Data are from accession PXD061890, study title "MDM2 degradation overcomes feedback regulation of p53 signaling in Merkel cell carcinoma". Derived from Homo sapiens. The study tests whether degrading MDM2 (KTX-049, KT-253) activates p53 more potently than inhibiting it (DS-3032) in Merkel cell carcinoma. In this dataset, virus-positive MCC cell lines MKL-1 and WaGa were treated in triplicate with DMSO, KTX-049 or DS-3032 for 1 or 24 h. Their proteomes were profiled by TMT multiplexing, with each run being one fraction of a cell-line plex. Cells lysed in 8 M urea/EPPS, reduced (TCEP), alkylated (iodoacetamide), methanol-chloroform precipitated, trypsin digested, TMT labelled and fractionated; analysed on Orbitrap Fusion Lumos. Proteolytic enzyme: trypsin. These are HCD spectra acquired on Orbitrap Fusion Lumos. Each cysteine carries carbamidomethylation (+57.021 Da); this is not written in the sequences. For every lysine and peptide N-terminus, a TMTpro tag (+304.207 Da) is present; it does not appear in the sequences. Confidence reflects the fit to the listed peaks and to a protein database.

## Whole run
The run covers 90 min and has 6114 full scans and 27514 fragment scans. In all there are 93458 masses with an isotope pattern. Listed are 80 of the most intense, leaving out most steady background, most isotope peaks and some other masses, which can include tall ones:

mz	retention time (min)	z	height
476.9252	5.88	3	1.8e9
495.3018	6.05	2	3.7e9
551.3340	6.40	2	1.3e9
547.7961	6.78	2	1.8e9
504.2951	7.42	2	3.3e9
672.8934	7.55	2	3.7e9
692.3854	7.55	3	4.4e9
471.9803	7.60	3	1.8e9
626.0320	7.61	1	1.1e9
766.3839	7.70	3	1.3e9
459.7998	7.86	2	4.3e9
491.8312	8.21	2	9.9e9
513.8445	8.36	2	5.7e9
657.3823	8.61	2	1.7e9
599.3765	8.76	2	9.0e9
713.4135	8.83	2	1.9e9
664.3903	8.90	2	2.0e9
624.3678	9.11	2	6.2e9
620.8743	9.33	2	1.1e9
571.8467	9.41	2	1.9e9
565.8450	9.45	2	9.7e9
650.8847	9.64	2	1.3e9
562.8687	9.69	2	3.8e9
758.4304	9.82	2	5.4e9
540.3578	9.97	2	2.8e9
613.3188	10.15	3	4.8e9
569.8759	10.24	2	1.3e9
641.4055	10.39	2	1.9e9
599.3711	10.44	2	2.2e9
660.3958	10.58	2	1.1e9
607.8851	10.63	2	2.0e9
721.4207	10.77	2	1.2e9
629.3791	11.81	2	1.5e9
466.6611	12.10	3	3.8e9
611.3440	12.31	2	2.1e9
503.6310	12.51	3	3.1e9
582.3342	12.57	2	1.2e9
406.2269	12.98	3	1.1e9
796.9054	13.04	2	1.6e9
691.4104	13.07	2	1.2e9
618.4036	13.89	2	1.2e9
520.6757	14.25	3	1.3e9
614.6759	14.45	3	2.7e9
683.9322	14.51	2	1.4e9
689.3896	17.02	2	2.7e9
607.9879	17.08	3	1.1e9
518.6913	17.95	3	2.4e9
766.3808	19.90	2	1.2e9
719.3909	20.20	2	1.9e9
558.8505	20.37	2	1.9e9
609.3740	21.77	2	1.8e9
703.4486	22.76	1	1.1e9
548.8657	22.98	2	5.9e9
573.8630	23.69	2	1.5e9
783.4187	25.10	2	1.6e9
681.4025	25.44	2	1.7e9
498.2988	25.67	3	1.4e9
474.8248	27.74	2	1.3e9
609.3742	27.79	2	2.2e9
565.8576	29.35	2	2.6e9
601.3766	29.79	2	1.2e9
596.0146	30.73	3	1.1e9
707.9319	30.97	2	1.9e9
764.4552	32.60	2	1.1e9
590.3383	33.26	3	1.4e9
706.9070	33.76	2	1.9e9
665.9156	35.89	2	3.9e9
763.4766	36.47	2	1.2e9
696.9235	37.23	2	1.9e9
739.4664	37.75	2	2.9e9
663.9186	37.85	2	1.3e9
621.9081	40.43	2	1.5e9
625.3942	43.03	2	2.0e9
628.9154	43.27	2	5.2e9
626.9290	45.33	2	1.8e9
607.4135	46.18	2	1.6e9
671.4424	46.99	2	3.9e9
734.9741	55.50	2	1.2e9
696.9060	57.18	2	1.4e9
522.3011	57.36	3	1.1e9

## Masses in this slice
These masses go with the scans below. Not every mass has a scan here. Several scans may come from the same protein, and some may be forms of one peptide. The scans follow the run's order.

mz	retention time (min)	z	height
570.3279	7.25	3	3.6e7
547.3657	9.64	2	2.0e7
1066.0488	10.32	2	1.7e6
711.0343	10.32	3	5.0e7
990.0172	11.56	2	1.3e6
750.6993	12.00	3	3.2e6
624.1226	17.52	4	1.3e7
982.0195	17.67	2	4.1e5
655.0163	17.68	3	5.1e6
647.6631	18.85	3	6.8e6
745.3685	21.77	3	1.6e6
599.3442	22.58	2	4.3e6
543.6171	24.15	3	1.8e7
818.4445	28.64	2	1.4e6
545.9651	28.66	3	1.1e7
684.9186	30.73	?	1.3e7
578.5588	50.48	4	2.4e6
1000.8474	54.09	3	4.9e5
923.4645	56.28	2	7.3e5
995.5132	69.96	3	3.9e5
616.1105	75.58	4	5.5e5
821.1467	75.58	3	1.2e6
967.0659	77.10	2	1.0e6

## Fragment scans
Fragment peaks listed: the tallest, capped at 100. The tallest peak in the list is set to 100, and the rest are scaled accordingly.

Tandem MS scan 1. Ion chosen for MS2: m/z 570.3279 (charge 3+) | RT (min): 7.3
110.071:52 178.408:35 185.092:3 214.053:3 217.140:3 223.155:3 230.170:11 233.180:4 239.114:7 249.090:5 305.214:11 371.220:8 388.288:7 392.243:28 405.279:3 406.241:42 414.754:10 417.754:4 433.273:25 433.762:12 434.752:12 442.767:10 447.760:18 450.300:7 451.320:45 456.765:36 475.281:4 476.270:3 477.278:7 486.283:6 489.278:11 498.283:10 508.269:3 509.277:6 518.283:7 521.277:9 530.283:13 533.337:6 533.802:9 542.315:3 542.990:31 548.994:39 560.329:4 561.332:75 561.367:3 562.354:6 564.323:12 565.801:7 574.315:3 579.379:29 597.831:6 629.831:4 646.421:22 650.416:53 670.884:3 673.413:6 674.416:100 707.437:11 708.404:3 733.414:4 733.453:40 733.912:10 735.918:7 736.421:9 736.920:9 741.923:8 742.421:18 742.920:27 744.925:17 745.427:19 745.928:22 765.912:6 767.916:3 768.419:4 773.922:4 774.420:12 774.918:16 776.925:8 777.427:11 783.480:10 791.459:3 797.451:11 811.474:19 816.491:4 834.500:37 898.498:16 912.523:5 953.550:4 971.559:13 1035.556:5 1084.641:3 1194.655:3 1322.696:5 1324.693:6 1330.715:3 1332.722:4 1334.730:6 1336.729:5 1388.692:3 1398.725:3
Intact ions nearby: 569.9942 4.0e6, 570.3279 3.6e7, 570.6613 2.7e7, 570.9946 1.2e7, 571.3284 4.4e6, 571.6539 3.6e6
Proposed sequence: QQLHTM[Oxidation]AQK - confident, 99%
Peak labels:
451.320: y1
579.379: y2
650.416: y3
797.451: y4
898.498: y5
1035.556: y6
518.283: y6++
433.273: b1
561.332: b2
674.416: b3
811.474: b4
406.241: b4++
912.523: b5
456.765: b5++
530.283: b6++
565.801: b7++
629.831: b8++
561.367: y2-H2O
562.354: y2-NH3
733.453: y4-CH4SO
834.500: y5-CH4SO
971.559: y6-CH4SO
486.283: y6-CH4SO++
509.277: y6-H2O++
1084.641: y7-CH4SO
447.760: b5-H2O++
521.277: b6-H2O++
1194.655: b8-CH4SO
405.279: a1
533.337: a2
646.421: a3
783.480: a4
548.994: p-CH4SO+++
564.323: p-H2O+++
239.114: int HT
249.090: int TM[Oxidation]
110.071: imm. H
305.214: tag ion

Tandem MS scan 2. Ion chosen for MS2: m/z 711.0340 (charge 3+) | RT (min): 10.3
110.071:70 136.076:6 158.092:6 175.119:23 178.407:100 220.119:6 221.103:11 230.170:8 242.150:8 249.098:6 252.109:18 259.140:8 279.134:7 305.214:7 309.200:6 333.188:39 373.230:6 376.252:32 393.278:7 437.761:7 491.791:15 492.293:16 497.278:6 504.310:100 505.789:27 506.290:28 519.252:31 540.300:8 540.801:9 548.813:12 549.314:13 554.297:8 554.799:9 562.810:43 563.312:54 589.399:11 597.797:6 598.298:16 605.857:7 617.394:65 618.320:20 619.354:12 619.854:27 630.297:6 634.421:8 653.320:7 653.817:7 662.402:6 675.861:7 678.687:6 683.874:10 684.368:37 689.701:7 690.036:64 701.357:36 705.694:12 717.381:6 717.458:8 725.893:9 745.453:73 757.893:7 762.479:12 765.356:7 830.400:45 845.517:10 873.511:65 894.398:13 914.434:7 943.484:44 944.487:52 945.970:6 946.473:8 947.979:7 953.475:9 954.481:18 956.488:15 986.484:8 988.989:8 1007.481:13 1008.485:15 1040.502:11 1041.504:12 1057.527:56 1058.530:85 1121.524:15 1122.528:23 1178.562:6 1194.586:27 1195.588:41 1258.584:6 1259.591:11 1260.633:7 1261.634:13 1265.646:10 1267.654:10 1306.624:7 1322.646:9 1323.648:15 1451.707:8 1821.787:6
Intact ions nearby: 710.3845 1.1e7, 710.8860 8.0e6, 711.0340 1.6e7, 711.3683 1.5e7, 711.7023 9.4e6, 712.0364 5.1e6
Proposed sequence: AQLQQHNLEM[Oxidation]VGEGTR - confident, 99%
Peak labels:
175.119: y1
333.188: y3
519.252: y5
618.320: y6
765.356: y7
894.398: y8
1007.481: y9
1121.524: y10
1258.584: y11
376.252: b1
504.310: b2
617.394: b3
745.453: b4
873.511: b5
505.789: b6++
562.810: b7++
619.354: b8++
683.874: b9++
158.092: y1-NH3
259.140: y2-NH3
701.357: y7-CH4SO
830.400: y8-CH4SO
943.484: y9-CH4SO
1057.527: y10-CH4SO
1194.586: y11-CH4SO
1322.646: y12-CH4SO
497.278: b6-NH3++
554.297: b7-NH3++
589.399: a3
717.458: a4
845.517: a5
689.701: p-CH4SO+++
110.071: imm. H
305.214: tag ion
506.290: b6++ isotope
554.799: b7-NH3++ isotope
563.312: b7++ isotope
944.487: y9-CH4SO isotope
1008.485: y9 isotope

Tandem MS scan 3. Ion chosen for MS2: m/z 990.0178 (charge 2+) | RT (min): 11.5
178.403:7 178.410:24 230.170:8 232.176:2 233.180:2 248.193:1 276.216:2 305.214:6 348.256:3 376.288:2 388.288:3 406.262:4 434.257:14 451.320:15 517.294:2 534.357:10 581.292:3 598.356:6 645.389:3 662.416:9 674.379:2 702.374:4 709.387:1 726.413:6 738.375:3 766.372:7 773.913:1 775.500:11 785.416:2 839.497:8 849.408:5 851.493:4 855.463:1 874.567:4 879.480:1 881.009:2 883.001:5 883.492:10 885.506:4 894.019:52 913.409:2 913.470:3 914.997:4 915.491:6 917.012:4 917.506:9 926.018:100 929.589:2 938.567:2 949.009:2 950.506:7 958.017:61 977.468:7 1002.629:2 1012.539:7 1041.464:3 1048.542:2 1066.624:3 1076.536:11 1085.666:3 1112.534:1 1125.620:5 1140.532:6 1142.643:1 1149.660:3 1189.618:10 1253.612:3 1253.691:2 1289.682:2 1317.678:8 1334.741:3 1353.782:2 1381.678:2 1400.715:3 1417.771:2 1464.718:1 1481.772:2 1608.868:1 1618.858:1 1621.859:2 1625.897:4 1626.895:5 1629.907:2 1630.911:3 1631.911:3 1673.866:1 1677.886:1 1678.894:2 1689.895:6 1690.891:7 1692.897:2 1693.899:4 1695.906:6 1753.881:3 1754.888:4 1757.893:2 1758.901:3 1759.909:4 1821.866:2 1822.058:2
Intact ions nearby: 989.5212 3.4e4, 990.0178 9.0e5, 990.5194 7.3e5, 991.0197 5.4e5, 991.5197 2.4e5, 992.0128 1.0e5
Proposed sequence: EMGQM[Dioxidation]QVLQM[Oxidation]K - unlikely, 25%; alternatively EM[Dioxidation]GQMQVLQM[Oxidation]K - unlikely, 15%
Same sequence; the site is what is uncertain.
Peak labels, assuming the first:
451.320: y1
598.356: y2
726.413: y3
839.497: y4
938.567: y5
1066.624: y6
434.257: b1
913.409: b5
1041.464: b6
1140.532: b7
1253.612: b8
1381.678: b9
534.357: y2-CH4SO
662.416: y3-CH4SO
709.387: y3-NH3
775.500: y4-CH4SO
874.567: y5-CH4SO
1002.629: y6-CH4SO
1481.772: y10-CH4SO
1464.718: b10-CH4SO
406.262: a1
1112.534: a7
958.017: p-CH4SO++
305.214: tag ion

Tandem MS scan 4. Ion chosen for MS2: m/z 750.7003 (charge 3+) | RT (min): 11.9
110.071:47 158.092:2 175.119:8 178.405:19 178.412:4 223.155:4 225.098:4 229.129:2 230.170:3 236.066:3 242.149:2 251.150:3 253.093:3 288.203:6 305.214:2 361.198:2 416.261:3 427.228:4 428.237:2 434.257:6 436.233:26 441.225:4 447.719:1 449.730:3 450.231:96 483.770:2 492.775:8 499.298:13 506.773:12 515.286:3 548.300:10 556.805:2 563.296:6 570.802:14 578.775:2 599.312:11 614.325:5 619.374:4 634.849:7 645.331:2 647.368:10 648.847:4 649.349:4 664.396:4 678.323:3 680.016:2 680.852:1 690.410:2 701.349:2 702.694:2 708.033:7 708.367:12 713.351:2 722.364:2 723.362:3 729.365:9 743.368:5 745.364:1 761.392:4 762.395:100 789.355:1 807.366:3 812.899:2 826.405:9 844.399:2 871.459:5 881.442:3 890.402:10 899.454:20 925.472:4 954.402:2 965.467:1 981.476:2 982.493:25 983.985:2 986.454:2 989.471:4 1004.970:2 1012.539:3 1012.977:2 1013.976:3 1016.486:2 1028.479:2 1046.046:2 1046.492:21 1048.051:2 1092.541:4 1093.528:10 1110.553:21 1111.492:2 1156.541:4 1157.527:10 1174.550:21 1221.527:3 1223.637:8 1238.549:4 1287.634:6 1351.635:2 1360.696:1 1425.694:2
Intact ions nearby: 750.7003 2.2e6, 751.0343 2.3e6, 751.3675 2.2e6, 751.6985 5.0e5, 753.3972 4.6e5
Proposed sequence: ENVDHIQGVM[Oxidation]EDM[Oxidation]QLR - confident, 99%
Peak labels:
175.119: y1
288.203: y2
416.261: y3
563.296: y4
678.323: y5
807.366: y6
954.402: y7
1238.549: y10
1351.635: y11
434.257: b1
548.300: b2
647.368: b3
762.395: b4
899.454: b5
450.231: b5++
1012.539: b6
506.773: b6++
570.802: b7++
599.312: b8++
648.847: b9++
722.364: b10++
844.399: b12++
158.092: y1-NH3
499.298: y4-CH4SO
614.325: y5-CH4SO
743.368: y6-CH4SO
789.355: y6-H2O
890.402: y7-CH4SO
989.471: y8-CH4SO
1046.492: y9-CH4SO
1174.550: y10-CH4SO
1221.527: y10-NH3
1287.634: y11-CH4SO
745.364: b4-NH3
881.442: b5-H2O
441.225: b5-H2O++
619.374: a3
871.459: a5
729.365: p-CH4SO+++
223.155: int HI-CO
225.098: int DH-CO
242.149: int IQ
251.150: int HI
253.093: int DH
436.233: int HIQG
110.071: imm. H
305.214: tag ion
649.349: b9++ isotope

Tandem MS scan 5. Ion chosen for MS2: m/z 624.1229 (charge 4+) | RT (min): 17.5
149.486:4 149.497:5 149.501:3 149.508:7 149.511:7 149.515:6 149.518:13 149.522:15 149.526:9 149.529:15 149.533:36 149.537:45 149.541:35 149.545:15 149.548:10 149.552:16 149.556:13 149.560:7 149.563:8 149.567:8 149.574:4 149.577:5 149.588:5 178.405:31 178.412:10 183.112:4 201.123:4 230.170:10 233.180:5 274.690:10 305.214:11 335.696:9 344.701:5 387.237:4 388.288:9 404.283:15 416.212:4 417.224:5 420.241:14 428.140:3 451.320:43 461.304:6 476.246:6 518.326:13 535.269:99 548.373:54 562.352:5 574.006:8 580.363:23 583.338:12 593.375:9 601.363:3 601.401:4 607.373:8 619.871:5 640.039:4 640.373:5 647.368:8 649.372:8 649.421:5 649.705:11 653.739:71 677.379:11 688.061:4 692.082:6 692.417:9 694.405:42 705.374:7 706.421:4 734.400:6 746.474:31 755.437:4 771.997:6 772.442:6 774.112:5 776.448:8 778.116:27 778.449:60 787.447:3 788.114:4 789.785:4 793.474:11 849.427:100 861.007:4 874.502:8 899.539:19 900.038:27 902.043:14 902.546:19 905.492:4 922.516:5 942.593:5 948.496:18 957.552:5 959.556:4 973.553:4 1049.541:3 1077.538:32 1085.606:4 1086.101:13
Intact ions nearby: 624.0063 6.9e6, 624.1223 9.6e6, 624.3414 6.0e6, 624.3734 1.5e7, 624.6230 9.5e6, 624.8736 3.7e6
Proposed sequence: DDPYRPAKPVPTPK - confident, 99%
Peak labels:
451.320: y1
548.373: y2
274.690: y2++
649.421: y3
746.474: y4
942.593: y6
771.997: y9++
653.739: y12+++
692.082: y13+++
420.241: b1
535.269: b2
476.246: b5++
776.448: b8++
874.502: b10++
583.338: b10+++
973.553: b12++
649.372: b12+++
619.871: p-NH3++++
417.224: int PYR
601.401: int PAK
305.214: tag ion
649.705: b12+++ isotope
692.417: y13+++ isotope

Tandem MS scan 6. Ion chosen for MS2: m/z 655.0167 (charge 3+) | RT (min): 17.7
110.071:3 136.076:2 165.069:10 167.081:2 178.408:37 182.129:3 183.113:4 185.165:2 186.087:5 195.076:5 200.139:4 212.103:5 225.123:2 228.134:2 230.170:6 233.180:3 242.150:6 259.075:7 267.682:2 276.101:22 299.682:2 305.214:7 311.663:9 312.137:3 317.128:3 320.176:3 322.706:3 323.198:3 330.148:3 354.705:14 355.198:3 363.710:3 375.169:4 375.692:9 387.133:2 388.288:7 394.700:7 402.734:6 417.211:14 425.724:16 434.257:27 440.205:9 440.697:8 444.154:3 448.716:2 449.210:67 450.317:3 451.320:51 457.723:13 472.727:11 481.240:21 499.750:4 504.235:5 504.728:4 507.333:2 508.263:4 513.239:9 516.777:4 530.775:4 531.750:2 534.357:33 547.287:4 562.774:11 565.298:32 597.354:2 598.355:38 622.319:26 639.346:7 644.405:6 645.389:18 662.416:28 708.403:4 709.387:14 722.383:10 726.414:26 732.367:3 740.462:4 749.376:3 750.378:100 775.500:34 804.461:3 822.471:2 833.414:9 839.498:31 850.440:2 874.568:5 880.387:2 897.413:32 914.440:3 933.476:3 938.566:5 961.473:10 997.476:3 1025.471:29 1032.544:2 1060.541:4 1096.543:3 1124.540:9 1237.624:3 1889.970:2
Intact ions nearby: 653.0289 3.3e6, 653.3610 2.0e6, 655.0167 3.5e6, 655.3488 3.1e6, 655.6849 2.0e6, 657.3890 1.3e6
Proposed sequence: EMGQM[Oxidation]QVLQM[Oxidation]K - confident, 99%
Peak labels:
451.320: y1
598.355: y2
299.682: y2++
726.414: y3
363.710: y3++
839.498: y4
938.566: y5
434.257: b1
565.298: b2
622.319: b3
750.378: b4
897.413: b5
1025.471: b6
1124.540: b7
1237.624: b8
534.357: y2-CH4SO
267.682: y2-CH4SO++
662.416: y3-CH4SO
708.403: y3-H2O
709.387: y3-NH3
355.198: y3-NH3++
775.500: y4-CH4SO
822.471: y4-NH3
874.568: y5-CH4SO
547.287: b2-H2O
732.367: b4-H2O
833.414: b5-CH4SO
880.387: b5-NH3
961.473: b6-CH4SO
1060.541: b7-CH4SO
722.383: a4
997.476: a6
1096.543: a7
186.087: int GQ
200.139: int QV-CO
228.134: int QV
242.150: int LQ
276.101: int QM[Oxidation]
317.128: int MGQ
375.169: int M[Oxidation]QV
305.214: tag ion

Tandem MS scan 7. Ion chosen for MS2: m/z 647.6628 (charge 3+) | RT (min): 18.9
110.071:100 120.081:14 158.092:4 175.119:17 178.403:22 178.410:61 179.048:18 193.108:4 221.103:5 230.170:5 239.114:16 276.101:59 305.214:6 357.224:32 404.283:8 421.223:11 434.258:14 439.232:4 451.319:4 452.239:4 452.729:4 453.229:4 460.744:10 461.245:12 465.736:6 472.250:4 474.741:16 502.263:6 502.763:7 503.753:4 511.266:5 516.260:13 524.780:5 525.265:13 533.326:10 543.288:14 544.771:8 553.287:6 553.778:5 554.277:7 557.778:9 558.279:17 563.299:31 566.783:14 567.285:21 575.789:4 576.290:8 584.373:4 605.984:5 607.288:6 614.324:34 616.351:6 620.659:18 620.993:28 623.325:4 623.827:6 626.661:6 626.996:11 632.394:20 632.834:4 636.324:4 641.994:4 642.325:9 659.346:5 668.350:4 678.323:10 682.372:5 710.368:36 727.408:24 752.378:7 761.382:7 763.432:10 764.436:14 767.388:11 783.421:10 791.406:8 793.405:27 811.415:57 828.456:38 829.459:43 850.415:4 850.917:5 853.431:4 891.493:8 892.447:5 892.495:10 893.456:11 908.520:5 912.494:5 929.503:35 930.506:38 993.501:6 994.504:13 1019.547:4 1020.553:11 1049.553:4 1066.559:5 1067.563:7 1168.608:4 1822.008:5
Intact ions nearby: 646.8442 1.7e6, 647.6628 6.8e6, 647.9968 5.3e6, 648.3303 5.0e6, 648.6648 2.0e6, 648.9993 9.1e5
Proposed sequence: EEFTHTTLAADVM[Oxidation]R - confident, 99%
Peak labels:
175.119: y1
421.223: y3
607.288: y5
678.323: y6
791.406: y7
993.501: y9
434.258: b1
563.299: b2
710.368: b3
811.415: b4
474.741: b5++
525.265: b6++
575.789: b7++
158.092: y1-NH3
357.224: y3-CH4SO
472.250: y4-CH4SO
543.288: y5-CH4SO
614.324: y6-CH4SO
727.408: y7-CH4SO
828.456: y8-CH4SO
929.503: y9-CH4SO
1066.559: y10-CH4SO
793.405: b4-H2O
465.736: b5-H2O++
516.260: b6-H2O++
566.783: b7-H2O++
623.325: b8-H2O++
682.372: a3
783.421: a4
110.071: imm. H
120.081: imm. F
305.214: tag ion
623.827: b8-H2O++ isotope
930.506: y9-CH4SO isotope

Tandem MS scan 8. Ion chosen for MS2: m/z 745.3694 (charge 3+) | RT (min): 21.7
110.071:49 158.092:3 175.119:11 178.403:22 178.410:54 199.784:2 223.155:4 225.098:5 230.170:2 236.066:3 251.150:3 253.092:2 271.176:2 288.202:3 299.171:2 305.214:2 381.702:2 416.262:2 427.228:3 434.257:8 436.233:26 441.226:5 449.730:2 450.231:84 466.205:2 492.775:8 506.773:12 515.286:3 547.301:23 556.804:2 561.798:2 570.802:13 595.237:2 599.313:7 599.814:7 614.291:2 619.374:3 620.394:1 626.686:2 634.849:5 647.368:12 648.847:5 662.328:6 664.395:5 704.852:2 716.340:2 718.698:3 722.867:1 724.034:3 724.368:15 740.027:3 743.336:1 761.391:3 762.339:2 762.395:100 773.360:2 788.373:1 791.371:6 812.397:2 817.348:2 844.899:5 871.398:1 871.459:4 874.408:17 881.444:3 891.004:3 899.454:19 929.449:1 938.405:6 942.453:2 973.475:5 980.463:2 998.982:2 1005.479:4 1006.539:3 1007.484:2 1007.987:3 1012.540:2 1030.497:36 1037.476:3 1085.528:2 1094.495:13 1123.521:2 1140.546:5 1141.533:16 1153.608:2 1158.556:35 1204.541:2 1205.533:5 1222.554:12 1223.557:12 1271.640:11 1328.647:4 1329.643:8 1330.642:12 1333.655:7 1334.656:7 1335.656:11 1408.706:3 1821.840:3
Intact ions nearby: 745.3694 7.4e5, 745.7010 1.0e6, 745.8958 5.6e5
Relative to scan 4, this peptide measures about 15.99 Da lighter. The peaks in common include scan 4's b6, b6++, b7++, b8++, b9++, y1, y2 and y3. Shifted by that mass: scan 4's y4 to 547.301, y5 to 662.328, y6 to 791.371, y7 to 938.405, y10 to 1222.554.
Proposed sequence: ENVDHIQGVM[Oxidation]EDMQLR - confident, 99%
Peak labels:
175.119: y1
288.202: y2
416.262: y3
547.301: y4
662.328: y5
791.371: y6
938.405: y7
1037.476: y8
1094.495: y9
1222.554: y10
434.257: b1
647.368: b3
762.395: b4
899.454: b5
450.231: b5++
1012.540: b6
506.773: b6++
570.802: b7++
599.313: b8++
648.847: b9++
1030.497: b15++
158.092: y1-NH3
271.176: y2-NH3
773.360: y6-H2O
874.408: y7-CH4SO
973.475: y8-CH4SO
1158.556: y10-CH4SO
1204.541: y10-H2O
1205.533: y10-NH3
1271.640: y11-CH4SO
1408.706: y12-CH4SO
881.444: b5-H2O
441.226: b5-H2O++
561.798: b7-H2O++
619.374: a3
871.459: a5
724.034: p-CH4SO+++
223.155: int HI-CO
225.098: int DH-CO
251.150: int HI
253.092: int DH
299.171: int IQG
436.233: int HIQG
466.205: int NVDH
110.071: imm. H
305.214: tag ion
599.814: b8++ isotope
1223.557: y10 isotope

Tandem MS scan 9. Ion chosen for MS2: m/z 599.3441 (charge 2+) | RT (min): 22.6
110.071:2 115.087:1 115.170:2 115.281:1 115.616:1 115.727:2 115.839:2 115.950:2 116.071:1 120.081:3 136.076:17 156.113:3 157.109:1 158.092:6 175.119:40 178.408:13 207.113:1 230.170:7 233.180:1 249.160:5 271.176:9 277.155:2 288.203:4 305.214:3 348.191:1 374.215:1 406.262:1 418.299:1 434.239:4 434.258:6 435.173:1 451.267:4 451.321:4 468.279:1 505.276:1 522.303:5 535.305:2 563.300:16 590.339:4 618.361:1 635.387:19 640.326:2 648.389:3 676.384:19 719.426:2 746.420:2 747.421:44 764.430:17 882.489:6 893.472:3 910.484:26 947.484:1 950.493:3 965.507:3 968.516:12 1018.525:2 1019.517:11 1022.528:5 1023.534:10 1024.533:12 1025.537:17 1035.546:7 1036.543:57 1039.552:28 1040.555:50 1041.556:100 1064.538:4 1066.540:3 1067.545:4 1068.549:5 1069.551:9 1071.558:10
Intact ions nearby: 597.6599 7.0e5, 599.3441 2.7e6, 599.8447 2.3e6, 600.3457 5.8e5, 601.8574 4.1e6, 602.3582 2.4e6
Proposed sequence: EELAYLR - confident, 99%
Peak labels:
175.119: y1
288.203: y2
451.267: y3
522.303: y4
635.387: y5
764.430: y6
434.258: b1
563.300: b2
676.384: b3
747.421: b4
910.484: b5
157.109: y1-H2O
158.092: y1-NH3
271.176: y2-NH3
434.239: y3-NH3
505.276: y4-NH3
618.361: y5-NH3
746.420: y6-H2O
406.262: a1
535.305: a2
648.389: a3
719.426: a4
882.489: a5
590.339: p-H2O++
348.191: int LAY
136.076: imm. Y
305.214: tag ion

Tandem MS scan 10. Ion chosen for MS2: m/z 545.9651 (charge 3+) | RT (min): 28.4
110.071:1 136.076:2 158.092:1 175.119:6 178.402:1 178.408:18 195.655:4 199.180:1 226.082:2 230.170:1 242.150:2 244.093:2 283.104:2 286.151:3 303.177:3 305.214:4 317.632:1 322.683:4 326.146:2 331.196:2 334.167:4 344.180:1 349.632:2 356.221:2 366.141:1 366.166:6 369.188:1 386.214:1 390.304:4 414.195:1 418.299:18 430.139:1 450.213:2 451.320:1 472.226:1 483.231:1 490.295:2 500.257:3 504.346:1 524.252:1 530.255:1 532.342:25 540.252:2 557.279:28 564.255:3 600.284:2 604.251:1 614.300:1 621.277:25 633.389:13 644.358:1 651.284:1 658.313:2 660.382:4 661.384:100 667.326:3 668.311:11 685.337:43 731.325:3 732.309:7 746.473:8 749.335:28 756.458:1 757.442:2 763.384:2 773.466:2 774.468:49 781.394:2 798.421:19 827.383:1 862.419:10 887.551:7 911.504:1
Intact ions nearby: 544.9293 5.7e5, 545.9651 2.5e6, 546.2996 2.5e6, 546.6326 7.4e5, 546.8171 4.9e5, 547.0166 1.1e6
Proposed sequence: INELIQGNM[Oxidation]QR - confident, 99%
Peak labels:
175.119: y1
303.177: y2
450.213: y3
564.255: y4
621.277: y5
749.335: y6
862.419: y7
418.299: b1
532.342: b2
661.384: b3
774.468: b4
887.551: b5
158.092: y1-NH3
286.151: y2-NH3
386.214: y3-CH4SO
500.257: y4-CH4SO
557.279: y5-CH4SO
604.251: y5-NH3
685.337: y6-CH4SO
732.309: y6-NH3
798.421: y7-CH4SO
911.504: y8-CH4SO
644.358: b3-NH3
756.458: b4-H2O
757.442: b4-NH3
390.304: a1
504.346: a2
633.389: a3
746.473: a4
226.082: int NE-H2O
242.150: int IQ
244.093: int NE
305.214: tag ion

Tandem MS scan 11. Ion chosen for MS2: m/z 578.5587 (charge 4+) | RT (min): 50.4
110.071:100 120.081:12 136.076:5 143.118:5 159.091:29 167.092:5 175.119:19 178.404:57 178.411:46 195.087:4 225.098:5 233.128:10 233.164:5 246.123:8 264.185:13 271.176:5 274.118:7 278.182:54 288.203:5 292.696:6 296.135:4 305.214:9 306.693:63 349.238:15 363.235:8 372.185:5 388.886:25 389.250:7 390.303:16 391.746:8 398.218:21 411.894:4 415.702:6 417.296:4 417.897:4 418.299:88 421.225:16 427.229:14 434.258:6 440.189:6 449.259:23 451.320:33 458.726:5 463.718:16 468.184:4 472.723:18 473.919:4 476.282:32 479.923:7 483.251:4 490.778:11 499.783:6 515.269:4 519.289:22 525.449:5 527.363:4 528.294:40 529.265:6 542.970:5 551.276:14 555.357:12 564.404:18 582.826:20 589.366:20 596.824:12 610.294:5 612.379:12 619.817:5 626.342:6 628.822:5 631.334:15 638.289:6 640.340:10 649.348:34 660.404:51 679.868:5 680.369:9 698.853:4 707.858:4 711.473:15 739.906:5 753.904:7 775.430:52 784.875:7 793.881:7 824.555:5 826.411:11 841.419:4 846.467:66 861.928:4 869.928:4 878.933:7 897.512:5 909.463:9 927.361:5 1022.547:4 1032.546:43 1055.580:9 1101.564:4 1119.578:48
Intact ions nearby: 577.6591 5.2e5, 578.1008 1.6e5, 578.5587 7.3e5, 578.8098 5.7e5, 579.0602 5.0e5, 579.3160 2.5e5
Proposed sequence: LHGLGDTGHSWADALSTIR - confident, 99%
Peak labels:
175.119: y1
288.203: y2
389.250: y3
476.282: y4
589.366: y5
660.404: y6
775.430: y7
846.467: y8
1032.546: y9
1119.578: y10
628.822: y11++
707.858: y13++
793.881: y15++
878.933: y17++
418.299: b1
555.357: b2
278.182: b2++
612.379: b3
306.693: b3++
363.235: b4++
391.746: b5++
897.512: b6
449.259: b6++
499.783: b7++
1055.580: b8
528.294: b8++
596.824: b9++
398.218: b9+++
640.340: b10++
427.229: b10+++
826.411: b13++
551.276: b13+++
861.928: b14++
271.176: y2-NH3
1101.564: y10-H2O
619.817: y11-H2O++
698.853: y13-H2O++
784.875: y15-H2O++
841.419: y16-H2O++
869.928: y17-H2O++
490.778: b7-H2O++
519.289: b8-H2O++
631.334: b10-H2O++
909.463: b15-H2O++
390.303: a1
527.363: a2
167.092: int HG-CO
195.087: int HG
225.098: int HS
246.123: int SW-CO
274.118: int SW
296.135: int TGH
110.071: imm. H
159.091: imm. W
305.214: tag ion

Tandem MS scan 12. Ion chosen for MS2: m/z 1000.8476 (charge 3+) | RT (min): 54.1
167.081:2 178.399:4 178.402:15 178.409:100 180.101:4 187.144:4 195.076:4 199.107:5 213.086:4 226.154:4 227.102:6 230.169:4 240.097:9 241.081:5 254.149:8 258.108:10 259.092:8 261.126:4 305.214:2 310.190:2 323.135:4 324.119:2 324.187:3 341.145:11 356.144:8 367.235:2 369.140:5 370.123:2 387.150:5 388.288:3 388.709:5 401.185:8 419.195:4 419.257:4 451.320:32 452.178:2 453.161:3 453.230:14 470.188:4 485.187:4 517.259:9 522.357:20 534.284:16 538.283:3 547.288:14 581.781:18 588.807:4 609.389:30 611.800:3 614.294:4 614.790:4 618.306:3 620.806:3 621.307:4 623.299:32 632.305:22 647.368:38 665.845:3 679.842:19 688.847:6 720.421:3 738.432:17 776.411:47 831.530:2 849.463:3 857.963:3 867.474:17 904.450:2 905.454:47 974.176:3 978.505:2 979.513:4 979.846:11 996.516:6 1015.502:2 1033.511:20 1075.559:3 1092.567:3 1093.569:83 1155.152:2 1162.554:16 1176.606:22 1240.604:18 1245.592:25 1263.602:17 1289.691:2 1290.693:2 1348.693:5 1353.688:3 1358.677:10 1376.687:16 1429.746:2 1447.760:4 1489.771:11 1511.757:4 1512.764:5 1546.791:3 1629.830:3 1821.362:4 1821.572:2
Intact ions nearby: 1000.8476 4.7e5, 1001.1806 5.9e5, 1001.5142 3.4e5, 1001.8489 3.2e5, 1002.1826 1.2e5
Proposed sequence: NDIEEQETLLGTIM[Oxidation]PEEESAK - confident, 99%
Peak labels:
451.320: y1
522.357: y2
609.389: y3
738.432: y4
867.474: y5
996.516: y6
1093.569: y7
547.288: y7++
1240.604: y8
620.806: y8++
1353.688: y9
1511.757: y11
419.257: b1
534.284: b2
647.368: b3
776.411: b4
905.454: b5
1033.511: b6
1162.554: b7
1263.602: b8
1376.687: b9
1489.771: b10
1546.791: b11
720.421: y4-H2O
849.463: y5-H2O
978.505: y6-H2O
1075.559: y7-H2O
538.283: y7-H2O++
1176.606: y8-CH4SO
588.807: y8-CH4SO++
611.800: y8-H2O++
1289.691: y9-CH4SO
1447.760: y11-CH4SO
517.259: b2-NH3
1015.502: b6-H2O
1245.592: b8-H2O
1358.677: b9-H2O
1629.830: b12-H2O
1348.693: a9
979.513: p-CH4SO+++
199.107: int PE-CO
227.102: int PE
240.097: int EQ-H2O
241.081: int EE-H2O
258.108: int EQ
259.092: int EE
261.126: int IM[Oxidation]
356.144: int PEE
369.140: int EEQ-H2O
387.150: int EEQ
419.195: int GTIM[Oxidation]
485.187: int PEEE
305.214: tag ion
621.307: y8++ isotope
979.846: p-CH4SO+++ isotope
1290.693: y9-CH4SO isotope
1512.764: y11 isotope

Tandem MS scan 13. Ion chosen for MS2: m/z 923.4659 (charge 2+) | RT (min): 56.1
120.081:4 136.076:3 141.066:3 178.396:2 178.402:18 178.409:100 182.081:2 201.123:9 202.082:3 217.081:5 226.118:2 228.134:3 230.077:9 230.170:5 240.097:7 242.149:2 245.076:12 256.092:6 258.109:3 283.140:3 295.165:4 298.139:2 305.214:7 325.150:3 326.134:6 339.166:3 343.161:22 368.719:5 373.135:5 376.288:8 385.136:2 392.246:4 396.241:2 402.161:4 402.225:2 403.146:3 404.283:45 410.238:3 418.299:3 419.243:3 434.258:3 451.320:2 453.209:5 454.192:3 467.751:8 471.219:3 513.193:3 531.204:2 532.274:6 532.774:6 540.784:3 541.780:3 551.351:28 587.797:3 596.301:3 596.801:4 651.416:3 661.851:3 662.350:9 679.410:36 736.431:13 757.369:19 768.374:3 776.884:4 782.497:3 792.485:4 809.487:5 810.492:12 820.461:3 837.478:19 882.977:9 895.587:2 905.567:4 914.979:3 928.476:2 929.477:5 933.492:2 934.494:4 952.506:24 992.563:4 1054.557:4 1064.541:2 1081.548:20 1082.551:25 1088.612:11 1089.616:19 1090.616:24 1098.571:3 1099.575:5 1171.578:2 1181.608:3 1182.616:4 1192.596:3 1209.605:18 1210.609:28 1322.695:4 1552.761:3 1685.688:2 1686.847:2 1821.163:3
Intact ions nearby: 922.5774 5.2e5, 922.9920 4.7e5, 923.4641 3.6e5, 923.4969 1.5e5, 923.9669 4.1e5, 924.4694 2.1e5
Proposed sequence: VFQGTDEQLNDLY - confident, 99%
Peak labels:
182.081: y1
295.165: y2
404.283: b1
551.351: b2
679.410: b3
736.431: b4
837.478: b5
952.506: b6
1081.548: b7
1209.605: b8
1322.695: b9
934.494: b6-H2O
376.288: a1
651.416: a3
809.487: a5
1181.608: a8
343.161: int LND
373.135: int DEQ
402.161: int QGTD
403.146: int GTDE
471.219: int QLND
120.081: imm. F
136.076: imm. Y
305.214: tag ion
1082.551: b7 isotope
1182.616: a8 isotope

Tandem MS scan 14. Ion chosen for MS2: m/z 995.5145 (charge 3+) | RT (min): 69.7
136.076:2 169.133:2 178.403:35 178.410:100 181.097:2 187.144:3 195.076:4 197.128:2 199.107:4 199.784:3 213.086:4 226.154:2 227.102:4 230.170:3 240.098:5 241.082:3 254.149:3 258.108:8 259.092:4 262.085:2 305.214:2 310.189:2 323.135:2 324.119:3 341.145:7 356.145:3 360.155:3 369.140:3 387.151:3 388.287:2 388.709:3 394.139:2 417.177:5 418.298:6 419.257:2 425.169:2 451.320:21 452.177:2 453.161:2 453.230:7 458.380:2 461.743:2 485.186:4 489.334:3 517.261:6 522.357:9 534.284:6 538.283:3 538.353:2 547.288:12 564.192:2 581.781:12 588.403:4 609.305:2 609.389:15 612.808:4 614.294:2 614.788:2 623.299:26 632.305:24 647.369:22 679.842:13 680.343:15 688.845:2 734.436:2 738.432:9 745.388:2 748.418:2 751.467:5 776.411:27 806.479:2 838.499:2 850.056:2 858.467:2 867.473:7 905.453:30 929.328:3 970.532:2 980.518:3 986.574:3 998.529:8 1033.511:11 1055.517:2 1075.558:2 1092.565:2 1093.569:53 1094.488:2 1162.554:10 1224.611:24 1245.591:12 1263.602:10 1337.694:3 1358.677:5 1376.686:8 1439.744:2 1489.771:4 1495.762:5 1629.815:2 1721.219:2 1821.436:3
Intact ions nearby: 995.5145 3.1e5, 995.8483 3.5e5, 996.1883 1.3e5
Against scan 12, the neutral mass is about 16.00 Da lighter. The peaks in common include that scan's b10, y1, y2, y3, y4, y5, y7 and y7++. Shifted by that mass, divided by the ion's charge: that scan's y8 to 1224.611, y8++ to 612.808, y9 to 1337.694, y11 to 1495.762.
Proposed sequence: NDIEEQETLLGTIMPEEESAK - confident, 99%
Peak labels:
451.320: y1
522.357: y2
609.389: y3
738.432: y4
867.473: y5
1093.569: y7
547.288: y7++
1224.611: y8
612.808: y8++
1337.694: y9
1495.762: y11
419.257: b1
534.284: b2
647.369: b3
776.411: b4
905.453: b5
1033.511: b6
1162.554: b7
1263.602: b8
1376.686: b9
1489.771: b10
1075.558: y7-H2O
538.283: y7-H2O++
517.261: b2-NH3
1245.591: b8-H2O
1358.677: b9-H2O
1629.815: b12-H2O
748.418: a4
199.107: int PE-CO
227.102: int PE
240.098: int EQ-H2O
241.082: int EE-H2O
258.108: int EQ
259.092: int EE
356.145: int PEE
369.140: int EEQ-H2O
387.151: int EEQ
485.186: int PEEE
305.214: tag ion

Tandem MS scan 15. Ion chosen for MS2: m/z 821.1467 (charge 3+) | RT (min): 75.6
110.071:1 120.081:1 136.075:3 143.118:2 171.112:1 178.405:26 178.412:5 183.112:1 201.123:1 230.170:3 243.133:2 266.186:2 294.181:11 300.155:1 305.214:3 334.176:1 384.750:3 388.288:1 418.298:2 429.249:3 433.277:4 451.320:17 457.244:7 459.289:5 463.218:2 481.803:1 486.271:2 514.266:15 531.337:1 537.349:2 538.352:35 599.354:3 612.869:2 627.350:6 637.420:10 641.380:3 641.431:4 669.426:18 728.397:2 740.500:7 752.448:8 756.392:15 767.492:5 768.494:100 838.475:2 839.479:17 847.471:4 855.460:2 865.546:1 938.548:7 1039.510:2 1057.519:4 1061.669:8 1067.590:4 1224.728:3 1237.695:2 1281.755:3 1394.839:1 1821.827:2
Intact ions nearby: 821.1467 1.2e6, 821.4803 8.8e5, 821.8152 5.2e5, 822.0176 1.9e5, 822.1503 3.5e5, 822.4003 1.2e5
Proposed sequence: PGPIVPPVYGLEVSDVSK - confident, 99%
Peak labels:
451.320: y1
538.352: y2
637.420: y3
752.448: y4
839.479: y5
938.548: y6
1067.590: y7
1237.695: y9
847.471: y13++
459.289: b2
669.426: b4
768.494: b5
865.546: b6
1061.669: b8
1224.728: b9
1281.755: b10
1394.839: b11
641.431: a4
740.500: a5
143.118: int GL-CO
171.112: int GL
243.133: int LE
294.181: int VPP
300.155: int GLE
334.176: int YGL
457.244: int PPVY
463.218: int YGLE
514.266: int PPVYG
627.350: int PPVYGL
136.075: imm. Y
305.214: tag ion

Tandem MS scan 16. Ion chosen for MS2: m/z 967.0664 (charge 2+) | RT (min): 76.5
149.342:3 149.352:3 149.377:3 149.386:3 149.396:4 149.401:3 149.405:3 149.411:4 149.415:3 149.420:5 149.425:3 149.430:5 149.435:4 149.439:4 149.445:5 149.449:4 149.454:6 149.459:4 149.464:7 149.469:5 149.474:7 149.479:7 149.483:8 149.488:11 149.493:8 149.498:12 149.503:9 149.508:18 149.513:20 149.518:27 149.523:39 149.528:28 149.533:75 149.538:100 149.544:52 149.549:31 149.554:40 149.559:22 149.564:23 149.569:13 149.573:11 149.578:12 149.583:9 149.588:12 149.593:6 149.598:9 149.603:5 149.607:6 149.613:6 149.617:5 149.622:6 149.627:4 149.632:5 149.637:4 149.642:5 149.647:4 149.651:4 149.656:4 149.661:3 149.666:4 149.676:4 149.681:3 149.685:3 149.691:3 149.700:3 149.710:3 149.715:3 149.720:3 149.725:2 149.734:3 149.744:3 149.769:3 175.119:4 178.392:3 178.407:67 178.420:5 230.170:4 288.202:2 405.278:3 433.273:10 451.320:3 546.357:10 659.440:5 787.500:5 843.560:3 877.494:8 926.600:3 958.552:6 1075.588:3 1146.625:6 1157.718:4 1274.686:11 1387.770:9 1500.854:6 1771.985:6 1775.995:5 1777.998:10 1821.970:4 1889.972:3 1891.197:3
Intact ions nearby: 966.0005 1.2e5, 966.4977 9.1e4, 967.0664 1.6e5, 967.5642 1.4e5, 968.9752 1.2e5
Proposed sequence: QLLQATVVLCQSLR - probable, 90%
Peak labels:
175.119: y1
288.202: y2
1075.588: y9
1146.625: y10
1274.686: y11
1387.770: y12
1500.854: y13
433.273: b1
546.357: b2
659.440: b3
787.500: b4
1157.718: b8
405.278: a1
958.552: p-NH3++

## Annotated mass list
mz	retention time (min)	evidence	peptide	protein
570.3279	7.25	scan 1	QQLHTM[Oxidation]AQK	SAP130
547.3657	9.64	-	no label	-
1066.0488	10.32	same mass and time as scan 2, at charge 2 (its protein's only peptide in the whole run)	AQLQQHNLEM[Oxidation]VGEGTR	USF2 (rests on one peptide)
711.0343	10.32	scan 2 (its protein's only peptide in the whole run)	AQLQQHNLEM[Oxidation]VGEGTR	USF2 (rests on one peptide)
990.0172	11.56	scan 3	EMGQM[Dioxidation]QVLQM[Oxidation]K (only a guess)	RAD50, if the peptide is right
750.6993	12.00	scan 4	ENVDHIQGVM[Oxidation]EDM[Oxidation]QLR	SESTD1
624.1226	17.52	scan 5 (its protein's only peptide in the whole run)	DDPYRPAKPVPTPK	RIOK3 (rests on one peptide)
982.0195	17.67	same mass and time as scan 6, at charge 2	EMGQM[Oxidation]QVLQM[Oxidation]K	RAD50
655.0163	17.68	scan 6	EMGQM[Oxidation]QVLQM[Oxidation]K	RAD50
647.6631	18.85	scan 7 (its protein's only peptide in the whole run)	EEFTHTTLAADVM[Oxidation]R	CLCN3 (rests on one peptide)
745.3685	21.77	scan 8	ENVDHIQGVM[Oxidation]EDMQLR	SESTD1
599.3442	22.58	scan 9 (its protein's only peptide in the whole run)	EELAYLR	KRT16 (or a close relative) (rests on one peptide)
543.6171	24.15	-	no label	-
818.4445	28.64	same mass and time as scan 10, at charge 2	INELIQGNM[Oxidation]QR	SAP130
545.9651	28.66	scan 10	INELIQGNM[Oxidation]QR	SAP130
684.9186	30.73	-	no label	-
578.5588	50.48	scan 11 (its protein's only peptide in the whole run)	LHGLGDTGHSWADALSTIR	LYPLA2 (rests on one peptide)
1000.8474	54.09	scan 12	NDIEEQETLLGTIM[Oxidation]PEEESAK	RAD50
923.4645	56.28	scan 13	VFQGTDEQLNDLY	RAD50
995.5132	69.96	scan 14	NDIEEQETLLGTIMPEEESAK	RAD50
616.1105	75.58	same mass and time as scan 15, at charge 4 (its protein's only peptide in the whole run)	PGPIVPPVYGLEVSDVSK	TRIT1 (rests on one peptide)
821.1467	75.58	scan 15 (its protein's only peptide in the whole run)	PGPIVPPVYGLEVSDVSK	TRIT1 (rests on one peptide)
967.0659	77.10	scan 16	QLLQATVVLCQSLR	SESTD1

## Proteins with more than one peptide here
- Scans 1 and 10: 2 peptides of Histone deacetylase complex subunit SAP130 (SAP130, Q9H0E3). These scans cover residues 358-366 and 991-1001 of its 1048 residues.
- Scans 4, 8 and 16: 2 peptides of SEC14 domain and spectrin repeat-containing protein 1 (SESTD1, Q86VW0). These scans cover residues 463-478 and 557-570 of its 696 residues.
- Scans 6, 12, 13 and 14: 3 peptides of DNA repair protein RAD50 (RAD50, Q92878). These scans cover residues 296-308, 766-786 and 1044-1054 of its 1312 residues. Scan 3 may belong here too.